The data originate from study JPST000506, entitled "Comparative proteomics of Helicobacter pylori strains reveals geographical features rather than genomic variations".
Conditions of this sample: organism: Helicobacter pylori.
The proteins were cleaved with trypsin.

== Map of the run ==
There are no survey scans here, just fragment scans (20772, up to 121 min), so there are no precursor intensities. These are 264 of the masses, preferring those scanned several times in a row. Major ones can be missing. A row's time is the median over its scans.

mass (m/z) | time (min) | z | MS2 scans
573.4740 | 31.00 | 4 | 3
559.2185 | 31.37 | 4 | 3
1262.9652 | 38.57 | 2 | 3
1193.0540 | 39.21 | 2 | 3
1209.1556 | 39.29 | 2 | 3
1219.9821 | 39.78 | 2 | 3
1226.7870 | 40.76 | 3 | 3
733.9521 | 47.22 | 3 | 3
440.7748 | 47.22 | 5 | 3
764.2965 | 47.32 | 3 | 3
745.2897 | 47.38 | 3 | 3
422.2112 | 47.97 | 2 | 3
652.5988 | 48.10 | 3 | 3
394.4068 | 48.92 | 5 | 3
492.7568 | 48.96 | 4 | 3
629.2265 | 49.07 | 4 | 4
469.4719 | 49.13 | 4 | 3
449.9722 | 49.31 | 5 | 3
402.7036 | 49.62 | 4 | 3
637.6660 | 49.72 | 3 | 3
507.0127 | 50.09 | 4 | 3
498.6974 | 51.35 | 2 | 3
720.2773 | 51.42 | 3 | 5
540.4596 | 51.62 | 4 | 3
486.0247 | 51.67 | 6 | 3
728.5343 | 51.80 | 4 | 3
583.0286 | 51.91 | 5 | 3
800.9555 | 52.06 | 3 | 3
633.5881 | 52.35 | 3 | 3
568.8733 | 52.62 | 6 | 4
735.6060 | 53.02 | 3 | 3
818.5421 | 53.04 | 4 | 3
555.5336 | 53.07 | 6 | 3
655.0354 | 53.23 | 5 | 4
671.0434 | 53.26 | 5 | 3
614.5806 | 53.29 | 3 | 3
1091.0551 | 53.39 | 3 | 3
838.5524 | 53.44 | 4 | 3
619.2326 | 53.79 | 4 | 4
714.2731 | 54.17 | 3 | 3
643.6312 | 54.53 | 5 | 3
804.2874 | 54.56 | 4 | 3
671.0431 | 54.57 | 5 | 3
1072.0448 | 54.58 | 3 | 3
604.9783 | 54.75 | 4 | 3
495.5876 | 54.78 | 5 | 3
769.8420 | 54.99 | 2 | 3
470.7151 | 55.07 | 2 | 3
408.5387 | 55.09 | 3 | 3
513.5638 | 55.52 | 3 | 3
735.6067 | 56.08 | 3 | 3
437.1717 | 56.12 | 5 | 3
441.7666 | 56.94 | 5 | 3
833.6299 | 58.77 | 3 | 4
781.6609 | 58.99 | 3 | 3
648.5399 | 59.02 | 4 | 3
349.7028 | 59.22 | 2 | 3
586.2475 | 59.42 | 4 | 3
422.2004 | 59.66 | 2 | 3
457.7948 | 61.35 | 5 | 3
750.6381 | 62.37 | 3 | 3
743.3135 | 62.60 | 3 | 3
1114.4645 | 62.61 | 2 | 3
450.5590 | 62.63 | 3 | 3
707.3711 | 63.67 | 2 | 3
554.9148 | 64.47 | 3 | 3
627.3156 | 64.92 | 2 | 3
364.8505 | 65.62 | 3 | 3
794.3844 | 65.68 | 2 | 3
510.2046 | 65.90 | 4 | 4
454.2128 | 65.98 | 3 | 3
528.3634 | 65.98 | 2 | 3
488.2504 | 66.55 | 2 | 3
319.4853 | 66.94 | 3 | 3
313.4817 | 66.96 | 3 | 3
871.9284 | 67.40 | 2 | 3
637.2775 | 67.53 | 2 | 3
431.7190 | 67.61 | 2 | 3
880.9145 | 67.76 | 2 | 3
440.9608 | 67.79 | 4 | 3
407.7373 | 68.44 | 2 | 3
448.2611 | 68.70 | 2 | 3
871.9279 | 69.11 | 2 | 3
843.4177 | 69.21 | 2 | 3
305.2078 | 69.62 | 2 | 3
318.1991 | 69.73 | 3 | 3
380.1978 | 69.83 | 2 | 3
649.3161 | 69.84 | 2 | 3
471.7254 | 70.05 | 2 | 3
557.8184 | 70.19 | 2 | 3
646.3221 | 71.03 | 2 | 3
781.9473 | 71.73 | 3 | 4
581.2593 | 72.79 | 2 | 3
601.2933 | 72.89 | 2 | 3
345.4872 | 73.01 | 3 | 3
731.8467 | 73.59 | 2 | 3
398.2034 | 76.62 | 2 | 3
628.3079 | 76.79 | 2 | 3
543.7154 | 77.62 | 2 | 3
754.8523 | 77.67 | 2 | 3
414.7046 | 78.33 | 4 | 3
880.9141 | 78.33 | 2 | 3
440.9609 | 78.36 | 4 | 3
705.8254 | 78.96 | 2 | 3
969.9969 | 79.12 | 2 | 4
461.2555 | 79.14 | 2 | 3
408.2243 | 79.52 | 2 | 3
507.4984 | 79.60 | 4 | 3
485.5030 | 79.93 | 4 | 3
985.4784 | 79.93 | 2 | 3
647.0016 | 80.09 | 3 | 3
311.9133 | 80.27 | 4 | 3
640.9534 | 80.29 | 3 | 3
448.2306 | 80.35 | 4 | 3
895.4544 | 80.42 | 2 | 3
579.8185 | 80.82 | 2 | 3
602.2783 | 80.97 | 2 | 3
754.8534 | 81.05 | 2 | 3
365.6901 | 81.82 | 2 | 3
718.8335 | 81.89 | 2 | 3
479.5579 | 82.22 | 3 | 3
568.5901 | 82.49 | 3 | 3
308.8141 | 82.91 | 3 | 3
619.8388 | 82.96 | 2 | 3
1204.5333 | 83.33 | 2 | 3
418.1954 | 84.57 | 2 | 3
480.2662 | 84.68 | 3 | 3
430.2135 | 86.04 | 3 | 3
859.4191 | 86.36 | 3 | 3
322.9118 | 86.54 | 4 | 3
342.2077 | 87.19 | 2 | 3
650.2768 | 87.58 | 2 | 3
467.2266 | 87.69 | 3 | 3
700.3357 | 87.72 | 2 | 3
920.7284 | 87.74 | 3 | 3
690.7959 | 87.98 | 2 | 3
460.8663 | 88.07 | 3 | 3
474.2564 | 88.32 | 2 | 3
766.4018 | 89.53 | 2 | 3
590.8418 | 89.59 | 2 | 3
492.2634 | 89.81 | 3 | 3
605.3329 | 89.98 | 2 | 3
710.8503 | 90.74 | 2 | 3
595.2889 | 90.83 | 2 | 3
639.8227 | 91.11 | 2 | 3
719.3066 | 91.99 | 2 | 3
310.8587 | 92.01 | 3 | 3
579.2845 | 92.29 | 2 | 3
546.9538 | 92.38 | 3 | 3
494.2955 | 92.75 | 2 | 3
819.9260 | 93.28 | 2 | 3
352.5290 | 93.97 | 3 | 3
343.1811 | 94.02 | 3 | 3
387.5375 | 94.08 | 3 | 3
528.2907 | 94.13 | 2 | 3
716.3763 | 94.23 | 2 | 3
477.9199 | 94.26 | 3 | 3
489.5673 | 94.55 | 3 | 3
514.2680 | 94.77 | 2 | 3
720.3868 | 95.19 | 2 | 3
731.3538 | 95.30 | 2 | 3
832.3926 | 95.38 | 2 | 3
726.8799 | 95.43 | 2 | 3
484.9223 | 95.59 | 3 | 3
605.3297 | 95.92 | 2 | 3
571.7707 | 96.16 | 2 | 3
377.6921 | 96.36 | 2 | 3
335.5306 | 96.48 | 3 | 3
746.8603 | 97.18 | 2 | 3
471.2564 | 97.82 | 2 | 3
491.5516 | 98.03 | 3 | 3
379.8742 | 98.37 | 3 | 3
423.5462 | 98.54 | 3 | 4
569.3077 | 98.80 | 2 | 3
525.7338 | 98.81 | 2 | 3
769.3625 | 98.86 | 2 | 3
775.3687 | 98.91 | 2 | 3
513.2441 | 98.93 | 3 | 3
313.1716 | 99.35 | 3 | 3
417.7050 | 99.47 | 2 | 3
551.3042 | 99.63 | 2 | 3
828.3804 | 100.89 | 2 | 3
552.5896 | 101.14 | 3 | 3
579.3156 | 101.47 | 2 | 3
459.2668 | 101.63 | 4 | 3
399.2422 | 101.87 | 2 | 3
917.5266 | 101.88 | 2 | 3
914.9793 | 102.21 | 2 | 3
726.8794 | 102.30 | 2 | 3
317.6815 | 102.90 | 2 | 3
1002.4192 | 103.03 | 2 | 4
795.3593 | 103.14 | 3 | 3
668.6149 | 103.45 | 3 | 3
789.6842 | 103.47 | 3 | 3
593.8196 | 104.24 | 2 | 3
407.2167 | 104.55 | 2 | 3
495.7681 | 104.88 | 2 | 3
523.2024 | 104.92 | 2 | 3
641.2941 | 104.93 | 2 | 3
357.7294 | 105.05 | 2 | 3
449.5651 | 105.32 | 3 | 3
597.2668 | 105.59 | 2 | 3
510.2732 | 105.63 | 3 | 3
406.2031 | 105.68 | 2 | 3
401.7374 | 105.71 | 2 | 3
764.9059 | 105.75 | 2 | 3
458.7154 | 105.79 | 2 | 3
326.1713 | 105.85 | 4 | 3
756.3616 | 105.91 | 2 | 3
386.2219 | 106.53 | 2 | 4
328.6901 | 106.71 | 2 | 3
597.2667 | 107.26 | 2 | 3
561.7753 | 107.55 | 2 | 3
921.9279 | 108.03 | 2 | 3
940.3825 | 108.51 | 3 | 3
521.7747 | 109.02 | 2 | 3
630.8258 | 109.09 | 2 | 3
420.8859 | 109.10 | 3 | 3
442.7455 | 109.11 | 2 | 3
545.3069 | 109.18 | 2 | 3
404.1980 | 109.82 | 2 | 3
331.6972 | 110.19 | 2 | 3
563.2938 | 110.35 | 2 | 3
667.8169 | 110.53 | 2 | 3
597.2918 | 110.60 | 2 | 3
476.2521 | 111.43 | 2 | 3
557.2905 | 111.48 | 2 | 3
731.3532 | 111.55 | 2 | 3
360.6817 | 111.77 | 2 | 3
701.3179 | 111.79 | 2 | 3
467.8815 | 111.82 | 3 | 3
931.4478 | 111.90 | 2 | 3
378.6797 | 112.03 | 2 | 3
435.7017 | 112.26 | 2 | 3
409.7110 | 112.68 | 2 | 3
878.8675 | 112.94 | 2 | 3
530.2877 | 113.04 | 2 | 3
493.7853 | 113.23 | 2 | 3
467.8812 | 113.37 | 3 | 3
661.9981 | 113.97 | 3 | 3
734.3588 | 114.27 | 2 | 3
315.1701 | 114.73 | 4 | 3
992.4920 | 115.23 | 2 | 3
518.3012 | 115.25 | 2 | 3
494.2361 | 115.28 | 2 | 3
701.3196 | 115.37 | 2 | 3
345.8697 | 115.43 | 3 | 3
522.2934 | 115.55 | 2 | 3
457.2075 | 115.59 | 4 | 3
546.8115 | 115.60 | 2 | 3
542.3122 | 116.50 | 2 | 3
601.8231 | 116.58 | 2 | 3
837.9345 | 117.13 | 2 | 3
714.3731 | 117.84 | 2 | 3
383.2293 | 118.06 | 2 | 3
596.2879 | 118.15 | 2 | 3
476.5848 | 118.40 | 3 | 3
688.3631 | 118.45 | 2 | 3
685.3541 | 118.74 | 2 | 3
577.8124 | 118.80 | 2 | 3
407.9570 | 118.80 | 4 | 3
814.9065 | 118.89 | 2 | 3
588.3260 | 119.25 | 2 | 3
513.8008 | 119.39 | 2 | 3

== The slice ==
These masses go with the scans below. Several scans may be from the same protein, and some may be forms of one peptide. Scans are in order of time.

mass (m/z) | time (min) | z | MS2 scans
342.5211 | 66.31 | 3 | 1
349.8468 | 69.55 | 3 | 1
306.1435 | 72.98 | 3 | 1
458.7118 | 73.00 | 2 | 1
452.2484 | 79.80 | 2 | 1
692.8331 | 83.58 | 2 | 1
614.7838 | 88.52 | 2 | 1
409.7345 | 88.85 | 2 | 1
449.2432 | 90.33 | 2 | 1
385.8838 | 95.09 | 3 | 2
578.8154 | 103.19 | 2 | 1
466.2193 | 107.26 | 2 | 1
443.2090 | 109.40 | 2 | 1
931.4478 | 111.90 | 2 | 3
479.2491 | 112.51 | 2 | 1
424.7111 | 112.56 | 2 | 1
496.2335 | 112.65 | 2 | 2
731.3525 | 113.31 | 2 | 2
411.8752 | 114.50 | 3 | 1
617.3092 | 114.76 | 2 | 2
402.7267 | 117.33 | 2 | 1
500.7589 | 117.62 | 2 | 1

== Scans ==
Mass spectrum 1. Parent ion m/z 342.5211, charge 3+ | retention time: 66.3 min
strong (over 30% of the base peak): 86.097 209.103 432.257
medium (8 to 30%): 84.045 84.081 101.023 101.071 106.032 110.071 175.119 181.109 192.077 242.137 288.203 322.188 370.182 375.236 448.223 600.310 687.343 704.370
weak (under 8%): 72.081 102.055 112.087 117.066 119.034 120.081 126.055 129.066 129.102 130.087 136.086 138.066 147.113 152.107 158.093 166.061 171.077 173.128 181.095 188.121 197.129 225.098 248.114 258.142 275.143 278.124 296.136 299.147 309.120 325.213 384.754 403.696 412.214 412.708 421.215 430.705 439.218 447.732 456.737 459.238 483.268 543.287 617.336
Best candidate: LAHSGQGSLR
Estimated confidence: very high, 99%
Not ruled out: none
From: DNA polymerase III subunit gamma/tau (dnaX, A0AB36S1S1)
Annotated peaks: y1 (175.119), y2 (288.203), y3 (375.236), y3++ (188.121), y4 (432.257), y6 (617.336), y7 (704.370), y8++ (421.215), y9++ (456.737), b3 (322.188), y1-NH3 (158.093), y5-NH3 (543.287), y6-NH3 (600.310), y7-NH3 (687.343), y8-H2O++ (412.214), y8-NH3++ (412.708), y9-H2O++ (447.732), internal AH-CO (181.109), internal AH (209.103), internal HS (225.098), internal AHS-H2O (278.124), internal AHS (296.136), imm(Q-NH3) (84.045), imm(L/I) (86.097), imm(Q) (101.071), imm(H) (110.071), imm(R-NH3) (112.087)

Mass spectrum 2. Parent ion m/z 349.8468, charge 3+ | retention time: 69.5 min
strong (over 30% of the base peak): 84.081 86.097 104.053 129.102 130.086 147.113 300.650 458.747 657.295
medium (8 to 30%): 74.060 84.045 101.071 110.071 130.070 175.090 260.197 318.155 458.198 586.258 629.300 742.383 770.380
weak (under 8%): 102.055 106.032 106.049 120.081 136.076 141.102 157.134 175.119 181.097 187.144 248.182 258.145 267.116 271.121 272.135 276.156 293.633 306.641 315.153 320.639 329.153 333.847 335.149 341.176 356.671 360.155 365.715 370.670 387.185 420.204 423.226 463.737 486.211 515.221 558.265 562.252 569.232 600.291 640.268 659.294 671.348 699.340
Best candidate: MADRDQAIK
Estimated confidence: high, 95%
Not ruled out: none
From: L-glutamate gamma-semialdehyde dehydrogenase (F7218_02085, A0A7K1NZN3)
Annotated peaks: y1 (147.113), y1++ (74.060), y2 (260.197), y6++ (365.715), y7++ (423.226), y8++ (458.747), y1-H2O (129.102), y1-NH3 (130.086), a2 (175.090), internal DR (272.135), internal ADRD (458.198), internal DRDQ (515.221), imm(Q-NH3) (84.045), imm(K-NH3) (84.081), imm(L/I) (86.097), imm(Q) (101.071), imm(M) (104.053)

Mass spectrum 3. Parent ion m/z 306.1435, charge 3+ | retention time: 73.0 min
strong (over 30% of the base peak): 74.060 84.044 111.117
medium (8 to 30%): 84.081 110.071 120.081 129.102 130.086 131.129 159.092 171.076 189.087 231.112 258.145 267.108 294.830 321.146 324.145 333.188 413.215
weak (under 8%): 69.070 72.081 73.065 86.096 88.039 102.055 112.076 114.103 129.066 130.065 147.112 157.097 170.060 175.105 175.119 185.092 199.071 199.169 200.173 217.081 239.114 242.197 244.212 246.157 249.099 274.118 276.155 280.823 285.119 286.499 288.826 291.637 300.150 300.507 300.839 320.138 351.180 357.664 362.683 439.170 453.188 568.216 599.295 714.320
Best candidate: TTDWHEK
Estimated confidence: very high, 99%
Not ruled out: none
From: Cytochrome-c oxidase, cbb3-type subunit II (ccoO, A0A496JFL0)
Annotated peaks: y1 (147.112), y1++ (74.060), y2 (276.155), y3 (413.215), y4 (599.295), y4++ (300.150), y5 (714.320), y5++ (357.664), y1-H2O (129.102), y1-NH3 (130.086), y2-H2O (258.145), y4-NH3++ (291.637), b2-H2O (185.092), a2 (175.105), internal DWH (439.170), internal WHE (453.188), internal DWHE (568.216), imm(E-H2O) (84.044), imm(K-NH3) (84.081), imm(D) (88.039), imm(E) (102.055), imm(H) (110.071), imm(W) (159.092)

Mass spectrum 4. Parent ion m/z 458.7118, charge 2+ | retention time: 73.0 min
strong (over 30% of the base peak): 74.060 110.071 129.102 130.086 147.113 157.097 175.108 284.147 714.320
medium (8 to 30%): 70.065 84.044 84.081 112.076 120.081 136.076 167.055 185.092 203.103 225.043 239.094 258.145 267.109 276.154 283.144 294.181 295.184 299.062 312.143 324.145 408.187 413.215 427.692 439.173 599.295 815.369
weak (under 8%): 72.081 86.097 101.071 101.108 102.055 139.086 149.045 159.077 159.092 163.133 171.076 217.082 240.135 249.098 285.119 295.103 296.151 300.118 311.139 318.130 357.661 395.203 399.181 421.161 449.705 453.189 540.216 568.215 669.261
The same neutral mass as scan 3, at another charge and at about the same time. The peaks in common include that scan's y1, y2, y3, y4, y5 and y5++.
Best candidate: TTDWHEK
Estimated confidence: very high, 99%
Not ruled out: none
From: Cytochrome-c oxidase, cbb3-type subunit II (ccoO, A0A496JFL0)
Annotated peaks: y1 (147.113), y2 (276.154), y3 (413.215), y4 (599.295), y5 (714.320), y5++ (357.661), y6 (815.369), y6++ (408.187), b2 (203.103), b3 (318.130), y1-H2O (129.102), y1-NH3 (130.086), y2-H2O (258.145), y3-H2O (395.203), y6-H2O++ (399.181), b2-H2O (185.092), b3-H2O (300.118), a1 (74.060), a2 (175.108), parent-H2O++ (449.705), internal TD (217.082), internal HE-H2O (249.098), internal HE (267.109), internal WH-CO (296.151), internal WH (324.145), internal DWH (439.173), internal WHE (453.189), internal TDWH (540.216), internal DWHE (568.215), imm(E-H2O) (84.044), imm(K-NH3) (84.081), imm(K) (101.108), imm(E) (102.055), imm(H) (110.071), imm(W) (159.092)

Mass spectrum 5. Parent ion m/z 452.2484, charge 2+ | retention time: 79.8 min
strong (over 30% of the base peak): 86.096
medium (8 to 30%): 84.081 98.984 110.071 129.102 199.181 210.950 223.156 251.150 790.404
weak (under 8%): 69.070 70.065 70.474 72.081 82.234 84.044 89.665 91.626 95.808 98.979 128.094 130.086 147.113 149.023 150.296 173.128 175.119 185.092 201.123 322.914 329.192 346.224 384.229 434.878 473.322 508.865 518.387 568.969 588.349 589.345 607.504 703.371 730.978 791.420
Best candidate: ISDDIK(cam)R
Estimated confidence: moderate, 70%
Not ruled out: none
From: Cag25 (cag25, Q6VRG8), if the peptide is right
Annotated peaks: y1 (175.119), y3 (473.322), y4 (588.349), y5 (703.371), y6 (790.404), b2 (201.123), a2 (173.128), imm(L/I) (86.096)

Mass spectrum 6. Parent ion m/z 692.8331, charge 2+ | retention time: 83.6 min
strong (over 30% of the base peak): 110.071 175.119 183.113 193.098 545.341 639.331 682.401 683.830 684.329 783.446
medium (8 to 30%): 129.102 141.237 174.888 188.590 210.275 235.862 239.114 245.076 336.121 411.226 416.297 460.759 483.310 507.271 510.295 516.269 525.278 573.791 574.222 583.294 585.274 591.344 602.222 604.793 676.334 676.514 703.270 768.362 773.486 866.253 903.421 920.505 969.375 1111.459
Best candidate: GYDEHTHELKR
Estimated confidence: very high, 99%
Not ruled out: none
From: L-glutamate gamma-semialdehyde dehydrogenase (F7218_02085, A0A7K1NZN3)
Annotated peaks: y1 (175.119), y3 (416.297), y4 (545.341), y5 (682.401), y6 (783.446), y7 (920.505), y7++ (460.759), y8++ (525.278), b3 (336.121), b5 (602.222), b6 (703.270), b8 (969.375), y8-H2O++ (516.269), y9-H2O++ (573.791), a2 (193.098), parent-H2O++ (683.830), parent-NH3++ (684.329), internal HT (239.114), internal DE (245.076), imm(H) (110.071)

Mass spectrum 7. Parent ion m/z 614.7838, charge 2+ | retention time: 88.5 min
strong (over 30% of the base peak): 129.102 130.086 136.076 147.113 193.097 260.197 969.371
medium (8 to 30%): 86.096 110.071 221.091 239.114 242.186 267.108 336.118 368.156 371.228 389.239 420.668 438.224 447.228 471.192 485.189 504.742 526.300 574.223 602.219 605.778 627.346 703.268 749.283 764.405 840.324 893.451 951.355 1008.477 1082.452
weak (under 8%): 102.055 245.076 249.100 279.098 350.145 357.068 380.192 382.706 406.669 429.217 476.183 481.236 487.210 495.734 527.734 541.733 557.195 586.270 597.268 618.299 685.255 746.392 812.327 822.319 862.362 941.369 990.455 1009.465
Relative to scan 6, the neutral mass is about 156.10 Da lighter. Shared peaks include scan 6's b3, b5, b6 and b8. Moved by the same mass: scan 6's y3 to 260.197 (y2 here), y4 to 389.239 (y3 here), y5 to 526.300 (y4 here), y6 to 627.346 (y5 here), y7 to 764.405 (y6 here).
Best candidate: GYDEHTHELK
Estimated confidence: very high, 99%
Not ruled out: none
From: L-glutamate gamma-semialdehyde dehydrogenase (F7218_02085, A0A7K1NZN3)
Annotated peaks: y1 (147.113), y2 (260.197), y3 (389.239), y4 (526.300), y5 (627.346), y6 (764.405), y6++ (382.706), y7 (893.451), y7++ (447.228), y8 (1008.477), y8++ (504.742), y9++ (586.270), b2 (221.091), b3 (336.118), b5 (602.219), b6 (703.268), b7 (840.324), b7++ (420.668), b8 (969.371), b8++ (485.189), b9 (1082.452), b9++ (541.733), y1-H2O (129.102), y1-NH3 (130.086), y2-H2O (242.186), y3-H2O (371.228), y6-H2O (746.392), y7-H2O++ (438.224), y8-H2O (990.455), y8-H2O++ (495.734), b6-H2O (685.255), b7-H2O (822.319), b8-H2O (951.355), b8-H2O++ (476.183), a2 (193.097), a5 (574.223), a7 (812.327), a8 (941.369), parent-H2O++ (605.778), internal HT (239.114), internal DE (245.076), internal EH-H2O (249.100), internal EH (267.108), internal YD (279.098), internal EHT-H2O (350.145), internal EHT (368.156), internal HEL (380.192), imm(L/I) (86.096), imm(E) (102.055), imm(H) (110.071), imm(Y) (136.076)

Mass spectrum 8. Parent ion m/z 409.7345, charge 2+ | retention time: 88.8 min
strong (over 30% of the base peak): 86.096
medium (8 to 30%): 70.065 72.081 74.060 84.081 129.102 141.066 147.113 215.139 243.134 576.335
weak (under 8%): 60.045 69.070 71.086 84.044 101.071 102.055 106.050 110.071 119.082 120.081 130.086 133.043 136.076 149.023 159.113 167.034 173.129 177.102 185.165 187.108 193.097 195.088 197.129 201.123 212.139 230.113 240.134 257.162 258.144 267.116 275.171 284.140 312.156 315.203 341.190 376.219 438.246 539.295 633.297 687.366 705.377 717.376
Best candidate: LESLTQK
Estimated confidence: high, 90%
Not ruled out: IESITQK (very low, 10%)
From: a variant or close relative of L-glutamate gamma-semialdehyde dehydrogenase (F7218_02085, A0A7K1NZN3)
Annotated peaks under the best match: y1 (147.113), y2 (275.171), y3 (376.219), y5 (576.335), y6 (705.377), b2 (243.134), y1-H2O (129.102), y1-NH3 (130.086), y2-H2O (257.162), y2-NH3 (258.144), y6-H2O (687.366), b3-H2O (312.156), a2 (215.139), internal SL-CO (173.129), internal SL (201.123), internal TQ (230.113), imm(S) (60.045), imm(T) (74.060), imm(E-H2O) (84.044), imm(K-NH3) (84.081), imm(L/I) (86.096), imm(Q) (101.071), imm(E) (102.055)

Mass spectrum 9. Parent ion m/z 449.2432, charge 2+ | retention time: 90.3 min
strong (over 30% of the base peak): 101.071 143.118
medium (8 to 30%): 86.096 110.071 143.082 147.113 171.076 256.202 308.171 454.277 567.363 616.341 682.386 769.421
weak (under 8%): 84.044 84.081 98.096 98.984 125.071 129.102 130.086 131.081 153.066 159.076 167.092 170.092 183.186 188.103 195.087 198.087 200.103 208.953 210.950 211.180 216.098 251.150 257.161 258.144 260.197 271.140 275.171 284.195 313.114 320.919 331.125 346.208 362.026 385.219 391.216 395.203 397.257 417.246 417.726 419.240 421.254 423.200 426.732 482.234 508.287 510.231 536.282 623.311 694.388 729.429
Best candidate: KEHDQIK
Estimated confidence: high, 90%
Not ruled out: none
From: Menaquinone biosynthesis decarboxylase (F7218_05905, A0A7K1P194)
Annotated peaks: y1 (147.113), y2 (260.197), b2 (258.144), b3 (395.203), b4 (510.231), y1-H2O (129.102), y1-NH3 (130.086), y5-NH3 (623.311), a4 (482.234), imm(E-H2O) (84.044), imm(K-NH3) (84.081), imm(L/I) (86.096), imm(Q) (101.071), imm(H) (110.071)

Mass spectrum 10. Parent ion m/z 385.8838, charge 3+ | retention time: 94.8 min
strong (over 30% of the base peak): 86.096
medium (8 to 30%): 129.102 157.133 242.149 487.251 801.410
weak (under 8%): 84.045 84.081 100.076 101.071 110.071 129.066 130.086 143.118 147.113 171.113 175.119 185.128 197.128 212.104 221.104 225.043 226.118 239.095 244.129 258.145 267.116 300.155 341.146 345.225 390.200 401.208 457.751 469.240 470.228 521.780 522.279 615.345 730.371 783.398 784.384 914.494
Best candidate: IGALADKPNEK
Estimated confidence: very high, 99%
Not ruled out: none
From: L-glutamate gamma-semialdehyde dehydrogenase (F7218_02085, A0A7K1NZN3)
Annotated peaks: y1 (147.113), y3 (390.200), y4 (487.251), y4++ (244.129), y5 (615.345), y6 (730.371), y7 (801.410), y7++ (401.208), y8 (914.494), y8++ (457.751), y10++ (521.780), b2 (171.113), b3 (242.149), y1-H2O (129.102), y1-NH3 (130.086), y2-H2O (258.145), y4-H2O (469.240), y4-NH3 (470.228), y7-H2O (783.398), y7-NH3 (784.384), a2 (143.118), internal GA-CO (101.071), internal GA (129.066), internal AL-CO (157.133), internal AL (185.128), internal PN (212.104), internal LAD (300.155), internal PNE (341.146), imm(E-H2O) (84.045), imm(K-NH3) (84.081), imm(L/I) (86.096), y10++ 13C (522.279)

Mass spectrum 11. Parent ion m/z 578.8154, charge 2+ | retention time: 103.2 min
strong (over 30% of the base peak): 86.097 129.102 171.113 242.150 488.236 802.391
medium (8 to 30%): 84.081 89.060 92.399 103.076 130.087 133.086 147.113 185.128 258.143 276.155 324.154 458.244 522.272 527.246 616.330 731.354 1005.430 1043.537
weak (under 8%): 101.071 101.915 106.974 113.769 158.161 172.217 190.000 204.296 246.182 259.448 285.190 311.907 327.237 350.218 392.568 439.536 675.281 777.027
Relative to scan 10, this peptide measures about 0.99 Da heavier. The peaks in common include that scan's b2, b3 and y1. Shifted by that mass, divided by the ion's charge: that scan's y4 to 488.236, y5 to 616.330, y6 to 731.354, y7 to 802.391, y8++ to 458.244.
Best candidate: IGALADKPN(deam)EK
Estimated confidence: very high, 98%
Not ruled out: none
From: L-glutamate gamma-semialdehyde dehydrogenase (F7218_02085, A0A7K1NZN3)
Annotated peaks: y1 (147.113), y2 (276.155), y4 (488.236), y5 (616.330), y6 (731.354), y7 (802.391), y8++ (458.244), y10 (1043.537), y10++ (522.272), b2 (171.113), b3 (242.150), y1-H2O (129.102), y1-NH3 (130.087), y2-H2O (258.143), internal AL (185.128), imm(K-NH3) (84.081), imm(L/I) (86.097)

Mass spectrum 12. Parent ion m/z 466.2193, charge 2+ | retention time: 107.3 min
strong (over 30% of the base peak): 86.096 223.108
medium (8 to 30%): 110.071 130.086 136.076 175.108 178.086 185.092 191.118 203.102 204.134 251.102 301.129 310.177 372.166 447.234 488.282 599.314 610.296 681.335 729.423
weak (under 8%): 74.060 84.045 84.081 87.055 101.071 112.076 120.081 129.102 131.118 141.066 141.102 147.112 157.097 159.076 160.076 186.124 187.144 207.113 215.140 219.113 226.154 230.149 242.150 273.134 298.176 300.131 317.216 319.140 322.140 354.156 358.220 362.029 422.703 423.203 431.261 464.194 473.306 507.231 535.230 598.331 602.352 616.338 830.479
Best candidate: SYAYHYK
Estimated confidence: very high, 99%
Not ruled out: none
From: L-glutamate gamma-semialdehyde dehydrogenase (F7218_02085, A0A7K1NZN3)
Annotated peaks: y1 (147.112), y2 (310.177), y3 (447.234), y4 (610.296), y5 (681.335), y6++ (422.703), b2 (251.102), b3 (322.140), y1-H2O (129.102), y1-NH3 (130.086), a2 (223.108), internal YH-CO (273.134), internal YH (301.129), internal AYH (372.166), internal YHY (464.194), internal YAYH (535.230), imm(K-NH3) (84.081), imm(H) (110.071), imm(Y) (136.076)

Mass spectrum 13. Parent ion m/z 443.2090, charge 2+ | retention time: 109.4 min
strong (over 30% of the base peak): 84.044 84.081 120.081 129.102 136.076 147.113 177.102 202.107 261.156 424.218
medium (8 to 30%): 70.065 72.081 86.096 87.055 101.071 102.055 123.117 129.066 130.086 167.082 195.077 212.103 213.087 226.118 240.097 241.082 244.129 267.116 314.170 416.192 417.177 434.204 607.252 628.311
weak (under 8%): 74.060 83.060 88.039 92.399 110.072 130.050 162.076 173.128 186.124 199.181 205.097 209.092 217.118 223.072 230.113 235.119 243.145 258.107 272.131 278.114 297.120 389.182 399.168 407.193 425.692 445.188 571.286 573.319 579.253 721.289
Best candidate: QEGFYNK
Estimated confidence: high, 95%
Not ruled out: none
From: DUF262 domain-containing protein (F7218_06175, A0A7K1P146)
Annotated peaks: y1 (147.113), y2 (261.156), y3 (424.218), y4 (571.286), y5 (628.311), b2 (258.107), y1-H2O (129.102), y1-NH3 (130.086), y2-H2O (243.145), y2-NH3 (244.129), y3-NH3 (407.193), b2-H2O (240.097), b2-NH3 (241.082), b3-H2O (297.120), b5-H2O (607.252), b6-H2O (721.289), a1 (101.071), a2 (230.113), parent-H2O++ (434.204), imm(E-H2O) (84.044), imm(K-NH3) (84.081), imm(N) (87.055), imm(E) (102.055), imm(F) (120.081), imm(Y) (136.076)

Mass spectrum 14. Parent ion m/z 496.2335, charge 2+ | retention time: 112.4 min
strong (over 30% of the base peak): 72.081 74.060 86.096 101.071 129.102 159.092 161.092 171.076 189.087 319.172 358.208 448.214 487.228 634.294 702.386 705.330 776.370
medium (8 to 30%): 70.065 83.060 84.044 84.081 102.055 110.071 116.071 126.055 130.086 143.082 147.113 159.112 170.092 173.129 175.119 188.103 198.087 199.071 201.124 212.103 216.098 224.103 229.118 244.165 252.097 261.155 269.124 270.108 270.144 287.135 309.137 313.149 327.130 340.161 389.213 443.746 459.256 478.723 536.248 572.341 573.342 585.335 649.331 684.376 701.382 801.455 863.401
Best candidate: QSAAWESGR
Estimated confidence: very high, 99%
Not ruled out: none
From: a variant or close relative of Aspartyl/glutamyl-tRNA(Asn/Gln) amidotransferase subunit B (gatB, O25372)
Annotated peaks: y1 (175.119), y3 (319.172), y4 (448.214), y5 (634.294), y6 (705.330), y7 (776.370), y8 (863.401), b2 (216.098), b3 (287.135), y5-NH3++ (309.137), b2-H2O (198.087), b2-NH3 (199.071), b3-H2O (269.124), b3-NH3 (270.108), b4-H2O (340.161), a1 (101.071), a2 (188.103), parent-H2O++ (487.228), imm(E-H2O) (84.044), imm(E) (102.055), imm(W) (159.092)
Apparently also in the isolation window: TSVEITPNK (2+), giving y1 (147.113), b2 (189.087), y2 (261.155), y3 (358.208), y4 (459.256), y5 (572.341), y6 (701.382)

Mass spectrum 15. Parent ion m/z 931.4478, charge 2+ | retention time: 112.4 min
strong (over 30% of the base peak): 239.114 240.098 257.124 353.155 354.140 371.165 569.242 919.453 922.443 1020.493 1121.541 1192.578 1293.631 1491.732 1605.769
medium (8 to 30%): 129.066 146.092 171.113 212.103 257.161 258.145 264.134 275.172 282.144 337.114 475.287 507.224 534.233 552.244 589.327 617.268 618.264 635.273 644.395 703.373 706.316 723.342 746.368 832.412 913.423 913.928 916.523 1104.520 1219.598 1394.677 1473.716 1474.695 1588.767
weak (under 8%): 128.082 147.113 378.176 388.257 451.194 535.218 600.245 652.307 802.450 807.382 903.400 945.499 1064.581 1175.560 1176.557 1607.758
Best candidate: QQNPTTATTSENNSLQK
Estimated confidence: very high, 99%
Not ruled out: none
From: Hop family outer membrane protein HopL (hopL, A0A7K1P0T8)
Annotated peaks: y1 (147.113), y2 (275.172), y3 (388.257), y4 (475.287), y5 (589.327), y6 (703.373), y7 (832.412), y8 (919.453), y9 (1020.493), y10 (1121.541), y11 (1192.578), y12 (1293.631), y13 (1394.677), y14 (1491.732), y14++ (746.368), y15 (1605.769), b2 (257.124), b3 (371.165), y2-H2O (257.161), y2-NH3 (258.145), y10-NH3 (1104.520), y11-NH3 (1175.560), y14-H2O (1473.716), y14-NH3 (1474.695), b2-H2O (239.114), b2-NH3 (240.098), b3-H2O (353.155), b3-NH3 (354.140), b4-NH3 (451.194), b5-NH3 (552.244), b6-H2O (652.307), b7-H2O (723.342), parent-H2O++ (922.443), internal NP (212.103), y11-NH3 13C (1176.557)

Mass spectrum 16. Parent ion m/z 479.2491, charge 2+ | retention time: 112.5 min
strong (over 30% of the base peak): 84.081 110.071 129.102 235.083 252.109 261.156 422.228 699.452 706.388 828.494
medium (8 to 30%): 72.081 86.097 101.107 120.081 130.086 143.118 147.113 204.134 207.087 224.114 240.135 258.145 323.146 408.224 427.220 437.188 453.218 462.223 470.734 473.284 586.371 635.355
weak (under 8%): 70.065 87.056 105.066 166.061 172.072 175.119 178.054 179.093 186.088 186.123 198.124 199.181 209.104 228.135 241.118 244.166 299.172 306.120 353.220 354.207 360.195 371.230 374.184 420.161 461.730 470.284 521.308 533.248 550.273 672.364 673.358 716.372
Best candidate: NHANLFGGK
Estimated confidence: very high, 99%
Not ruled out: none
From: ATPase AAA (AA973_01780, A0A1A9H824)
Annotated peaks: y1 (147.113), y2 (204.134), y3 (261.156), y4 (408.224), y5 (521.308), y6 (635.355), y7 (706.388), y8++ (422.228), b2 (252.109), b3 (323.146), b4 (437.188), b5 (550.273), y1-H2O (129.102), y1-NH3 (130.086), y2-H2O (186.123), b2-NH3 (235.083), b3-NH3 (306.120), b4-NH3 (420.161), b5-NH3 (533.248), a1 (87.056), a2 (224.114), parent-NH3++ (470.734), internal AN (186.088), internal HA (209.104), internal NL (228.135), internal ANL (299.172), imm(K-NH3) (84.081), imm(L/I) (86.097), imm(K) (101.107), imm(H) (110.071), imm(F) (120.081)

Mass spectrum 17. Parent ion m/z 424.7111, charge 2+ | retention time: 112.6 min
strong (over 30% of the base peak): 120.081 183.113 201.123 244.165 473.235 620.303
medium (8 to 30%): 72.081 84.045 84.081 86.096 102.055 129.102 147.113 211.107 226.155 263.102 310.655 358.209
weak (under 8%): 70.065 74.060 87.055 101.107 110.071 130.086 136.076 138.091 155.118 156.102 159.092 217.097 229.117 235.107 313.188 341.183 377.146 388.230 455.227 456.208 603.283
Best candidate: EVFDNPK
Estimated confidence: high, 85%
Not ruled out: none
From: Peptide ABC transporter ATP-binding protein (AA973_01235, A0A1A9H949)
Annotated peaks: y1 (147.113), y2 (244.165), y3 (358.209), y4 (473.235), y5 (620.303), y5++ (310.655), b2 (229.117), y1-H2O (129.102), y1-NH3 (130.086), y2-H2O (226.155), y3-NH3 (341.183), y4-H2O (455.227), y4-NH3 (456.208), y5-NH3 (603.283), b2-H2O (211.107), a1 (102.055), a2 (201.123), internal FD-CO (235.107), internal FD (263.102), internal FDN (377.146), imm(P) (70.065), imm(V) (72.081), imm(E-H2O) (84.045), imm(K-NH3) (84.081), imm(N) (87.055), imm(K) (101.107), imm(F) (120.081)

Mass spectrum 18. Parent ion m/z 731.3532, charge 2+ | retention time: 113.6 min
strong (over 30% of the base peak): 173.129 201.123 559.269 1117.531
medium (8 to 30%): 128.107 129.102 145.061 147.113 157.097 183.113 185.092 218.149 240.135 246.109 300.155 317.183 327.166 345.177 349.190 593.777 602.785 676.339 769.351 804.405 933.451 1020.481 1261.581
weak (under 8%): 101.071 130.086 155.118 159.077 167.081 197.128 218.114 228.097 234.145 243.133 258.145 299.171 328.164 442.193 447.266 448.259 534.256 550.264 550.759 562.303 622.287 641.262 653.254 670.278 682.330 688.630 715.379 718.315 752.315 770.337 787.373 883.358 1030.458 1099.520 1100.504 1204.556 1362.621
Best candidate: VTGSPSEQNNVMAK
Estimated confidence: very high, 99%
Not ruled out: none
From: TonB-dependent receptor (BIZ48_06480, A0A1Q9JC68)
Annotated peaks: y1 (147.113), y2 (218.149), y3 (349.190), y4 (448.259), y5 (562.303), y6 (676.339), y7 (804.405), y8 (933.451), y9 (1020.481), y10 (1117.531), y10++ (559.269), y11 (1204.556), y11++ (602.785), y12 (1261.581), y13 (1362.621), b2 (201.123), b3 (258.145), b4 (345.177), y1-H2O (129.102), y1-NH3 (130.086), y7-NH3 (787.373), y10-H2O (1099.520), y10-NH3 (1100.504), y10-H2O++ (550.264), y10-NH3++ (550.759), y11-H2O++ (593.777), y12-H2O++ (622.287), b2-H2O (183.113), b3-H2O (240.135), b4-H2O (327.166), a2 (173.129), a4 (317.183), internal GS (145.061), internal SP-CO (157.097), internal TG (159.077), internal SP-H2O (167.081), internal SP (185.092), internal TGS-H2O (228.097), internal TGS (246.109), internal NNV (328.164), internal PSEQ (442.193), internal PSEQNN (670.278), imm(Q) (101.071)

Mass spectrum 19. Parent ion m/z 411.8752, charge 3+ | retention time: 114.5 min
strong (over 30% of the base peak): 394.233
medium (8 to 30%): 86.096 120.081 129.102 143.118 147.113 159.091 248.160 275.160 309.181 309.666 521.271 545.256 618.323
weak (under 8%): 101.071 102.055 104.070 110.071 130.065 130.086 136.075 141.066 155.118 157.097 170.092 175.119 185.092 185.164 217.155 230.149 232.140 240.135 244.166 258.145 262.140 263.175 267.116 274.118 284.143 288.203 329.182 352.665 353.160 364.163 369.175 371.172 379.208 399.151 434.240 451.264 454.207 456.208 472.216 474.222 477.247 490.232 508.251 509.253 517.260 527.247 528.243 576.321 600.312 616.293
Best candidate: KEESAAPSWTK
Estimated confidence: very high, 99%
Not ruled out: none
From: Outer membrane protein (F7218_01095, A0A7K1NYL6)
Annotated peaks: y1 (147.113), y2 (248.160), y3 (434.240), y4 (521.271), y5 (618.323), y5++ (309.666), b2 (258.145), b4 (474.222), b5 (545.256), b6 (616.293), y1-H2O (129.102), y1-NH3 (130.086), y5-H2O (600.312), b2-H2O (240.135), b3-H2O (369.175), b3-H2O++ (185.092), b4-H2O (456.208), b5-H2O (527.247), a2 (230.149), a5 (517.260), internal PSW-H2O (353.160), internal PSW (371.172), internal PSWT (472.216), imm(E) (102.055), imm(W) (159.091)

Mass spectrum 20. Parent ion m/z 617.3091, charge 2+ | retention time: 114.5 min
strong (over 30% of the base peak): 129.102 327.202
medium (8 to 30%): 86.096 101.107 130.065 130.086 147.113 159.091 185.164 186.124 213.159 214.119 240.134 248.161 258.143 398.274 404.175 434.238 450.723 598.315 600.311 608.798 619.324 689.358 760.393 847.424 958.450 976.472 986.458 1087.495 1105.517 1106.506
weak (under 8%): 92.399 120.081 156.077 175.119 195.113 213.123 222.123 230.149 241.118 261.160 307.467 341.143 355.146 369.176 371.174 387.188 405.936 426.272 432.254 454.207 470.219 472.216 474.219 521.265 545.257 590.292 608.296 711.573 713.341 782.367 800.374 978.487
Same neutral mass as scan 19, at another charge and at about the same time. Shared peaks include scan 19's b2, b4, b5, y1, y2, y3 and y4.
Best candidate: KEESAAPSWTK
Estimated confidence: very high, 99%
Not ruled out: none
From: Outer membrane protein (F7218_01095, A0A7K1NYL6)
Annotated peaks: y1 (147.113), y2 (248.161), y3 (434.238), y4 (521.265), y6 (689.358), y7 (760.393), y8 (847.424), y9 (976.472), y10 (1105.517), b2 (258.143), b3 (387.188), b4 (474.219), b5 (545.257), b7 (713.341), b8 (800.374), b9 (986.458), b10 (1087.495), y1-H2O (129.102), y1-NH3 (130.086), y5-H2O (600.311), y9-H2O (958.450), b2-H2O (240.134), b2-NH3 (241.118), b3-H2O (369.176), b8-H2O (782.367), a1 (101.107), a2 (230.149), parent-H2O++ (608.296), parent-NH3++ (608.798), internal PSWT (472.216), imm(W) (159.091)

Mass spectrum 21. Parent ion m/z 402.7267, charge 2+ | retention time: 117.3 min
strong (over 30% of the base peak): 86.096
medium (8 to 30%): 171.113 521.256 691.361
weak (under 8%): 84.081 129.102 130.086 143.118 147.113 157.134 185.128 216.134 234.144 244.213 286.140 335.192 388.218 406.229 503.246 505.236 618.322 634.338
Best candidate: LGIDATSK
Estimated confidence: very high, 99%
Not ruled out: none
From: Menaquinone biosynthesis decarboxylase (F7218_05905, A0A7K1P194) (or a close relative)
Annotated peaks: y1 (147.113), y2 (234.144), y3 (335.192), y4 (406.229), y5 (521.256), y6 (634.338), y7 (691.361), b2 (171.113), y1-H2O (129.102), y1-NH3 (130.086), y2-H2O (216.134), y4-H2O (388.218), y5-H2O (503.246), a2 (143.118), internal GID (286.140), imm(K-NH3) (84.081), imm(L/I) (86.096)

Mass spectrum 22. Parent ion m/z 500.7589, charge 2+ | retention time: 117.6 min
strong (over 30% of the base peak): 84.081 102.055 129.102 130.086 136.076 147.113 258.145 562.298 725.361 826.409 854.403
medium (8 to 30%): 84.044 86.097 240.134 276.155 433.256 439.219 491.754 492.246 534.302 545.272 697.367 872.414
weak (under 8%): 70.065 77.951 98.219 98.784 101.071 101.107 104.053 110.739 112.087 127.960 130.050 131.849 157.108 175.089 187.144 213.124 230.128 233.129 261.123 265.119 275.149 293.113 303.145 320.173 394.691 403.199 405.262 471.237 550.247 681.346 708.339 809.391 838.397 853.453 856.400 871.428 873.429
Best candidate: RYLEYEK
Estimated confidence: very high, 98%
Not ruled out: none
From: Ribonucleoside-diphosphate reductase subunit alpha (nrdA, P55982)
Annotated peaks: y1 (147.113), y2 (276.155), y3 (439.219), y5 (681.346), b2 (320.173), b3 (433.256), b4 (562.298), b5 (725.361), b6 (854.403), y1-H2O (129.102), y1-NH3 (130.086), y2-H2O (258.145), y4-H2O (550.247), b2-NH3 (303.145), b4-NH3 (545.272), b5-NH3 (708.339), a3 (405.262), a4 (534.302), a5 (697.367), a6 (826.409), parent-H2O++ (491.754), parent-NH3++ (492.246), internal EY-CO (265.119), internal EY (293.113), imm(E-H2O) (84.044), imm(K-NH3) (84.081), imm(L/I) (86.097), imm(K) (101.107), imm(E) (102.055), imm(R-NH3) (112.087), imm(Y) (136.076)

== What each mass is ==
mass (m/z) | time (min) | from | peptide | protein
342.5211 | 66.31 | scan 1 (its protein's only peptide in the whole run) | LAHSGQGSLR | dnaX (rests on one peptide)
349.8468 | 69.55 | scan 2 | MADRDQAIK | L-glutamate gamma-semialdehyde dehydrogenase (A0A7K1NZN3)
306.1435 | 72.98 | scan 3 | TTDWHEK | ccoO
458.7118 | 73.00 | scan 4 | TTDWHEK | ccoO
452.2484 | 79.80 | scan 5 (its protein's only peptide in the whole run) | ISDDIK(cam)R (uncertain) | cag25, if the peptide is right (rests on one peptide)
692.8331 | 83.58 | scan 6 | GYDEHTHELKR | L-glutamate gamma-semialdehyde dehydrogenase (A0A7K1NZN3)
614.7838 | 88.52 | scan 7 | GYDEHTHELK | L-glutamate gamma-semialdehyde dehydrogenase (A0A7K1NZN3)
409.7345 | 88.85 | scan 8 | LESLTQK | a variant or close relative of L-glutamate gamma-semialdehyde dehydrogenase (A0A7K1NZN3)
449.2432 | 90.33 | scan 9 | KEHDQIK | Menaquinone biosynthesis decarboxylase (A0A7K1P194)
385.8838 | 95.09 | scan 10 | IGALADKPNEK | L-glutamate gamma-semialdehyde dehydrogenase (A0A7K1NZN3)
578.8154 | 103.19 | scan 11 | IGALADKPN(deam)EK | L-glutamate gamma-semialdehyde dehydrogenase (A0A7K1NZN3)
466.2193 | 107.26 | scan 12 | SYAYHYK | L-glutamate gamma-semialdehyde dehydrogenase (A0A7K1NZN3)
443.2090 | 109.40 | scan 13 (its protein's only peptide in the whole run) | QEGFYNK | DUF262 domain-containing protein (A0A7K1P146) (rests on one peptide)
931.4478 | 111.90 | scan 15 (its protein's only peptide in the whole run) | QQNPTTATTSENNSLQK | hopL (rests on one peptide)
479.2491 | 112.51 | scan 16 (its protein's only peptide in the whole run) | NHANLFGGK | ATPase AAA (A0A1A9H824) (rests on one peptide)
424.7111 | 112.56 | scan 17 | EVFDNPK | Peptide ABC transporter ATP-binding protein (A0A1A9H949)
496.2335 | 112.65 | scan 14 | QSAAWESGR | a variant or close relative of gatB
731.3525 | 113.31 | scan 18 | VTGSPSEQNNVMAK | TonB-dependent receptor (A0A1Q9JC68)
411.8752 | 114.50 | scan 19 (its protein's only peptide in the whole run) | KEESAAPSWTK | Outer membrane protein (A0A7K1NYL6) (rests on one peptide)
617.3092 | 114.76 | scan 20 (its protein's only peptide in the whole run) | KEESAAPSWTK | Outer membrane protein (A0A7K1NYL6) (rests on one peptide)
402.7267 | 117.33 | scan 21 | LGIDATSK | Menaquinone biosynthesis decarboxylase (A0A7K1P194) (or a close relative)
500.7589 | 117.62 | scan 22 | RYLEYEK | nrdA

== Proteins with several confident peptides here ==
- Scans 2, 6, 7, 8, 10, 11 and 12: 6 peptides of L-glutamate gamma-semialdehyde dehydrogenase (F7218_02085, A0A7K1NZN3) or of its close relatives.
- Scans 9 and 21: 2 peptides of Menaquinone biosynthesis decarboxylase (F7218_05905, A0A7K1P194). These scans cover residues 52-58 and 444-451 of its 616 residues. 1 of the peptides could also come from a close relative.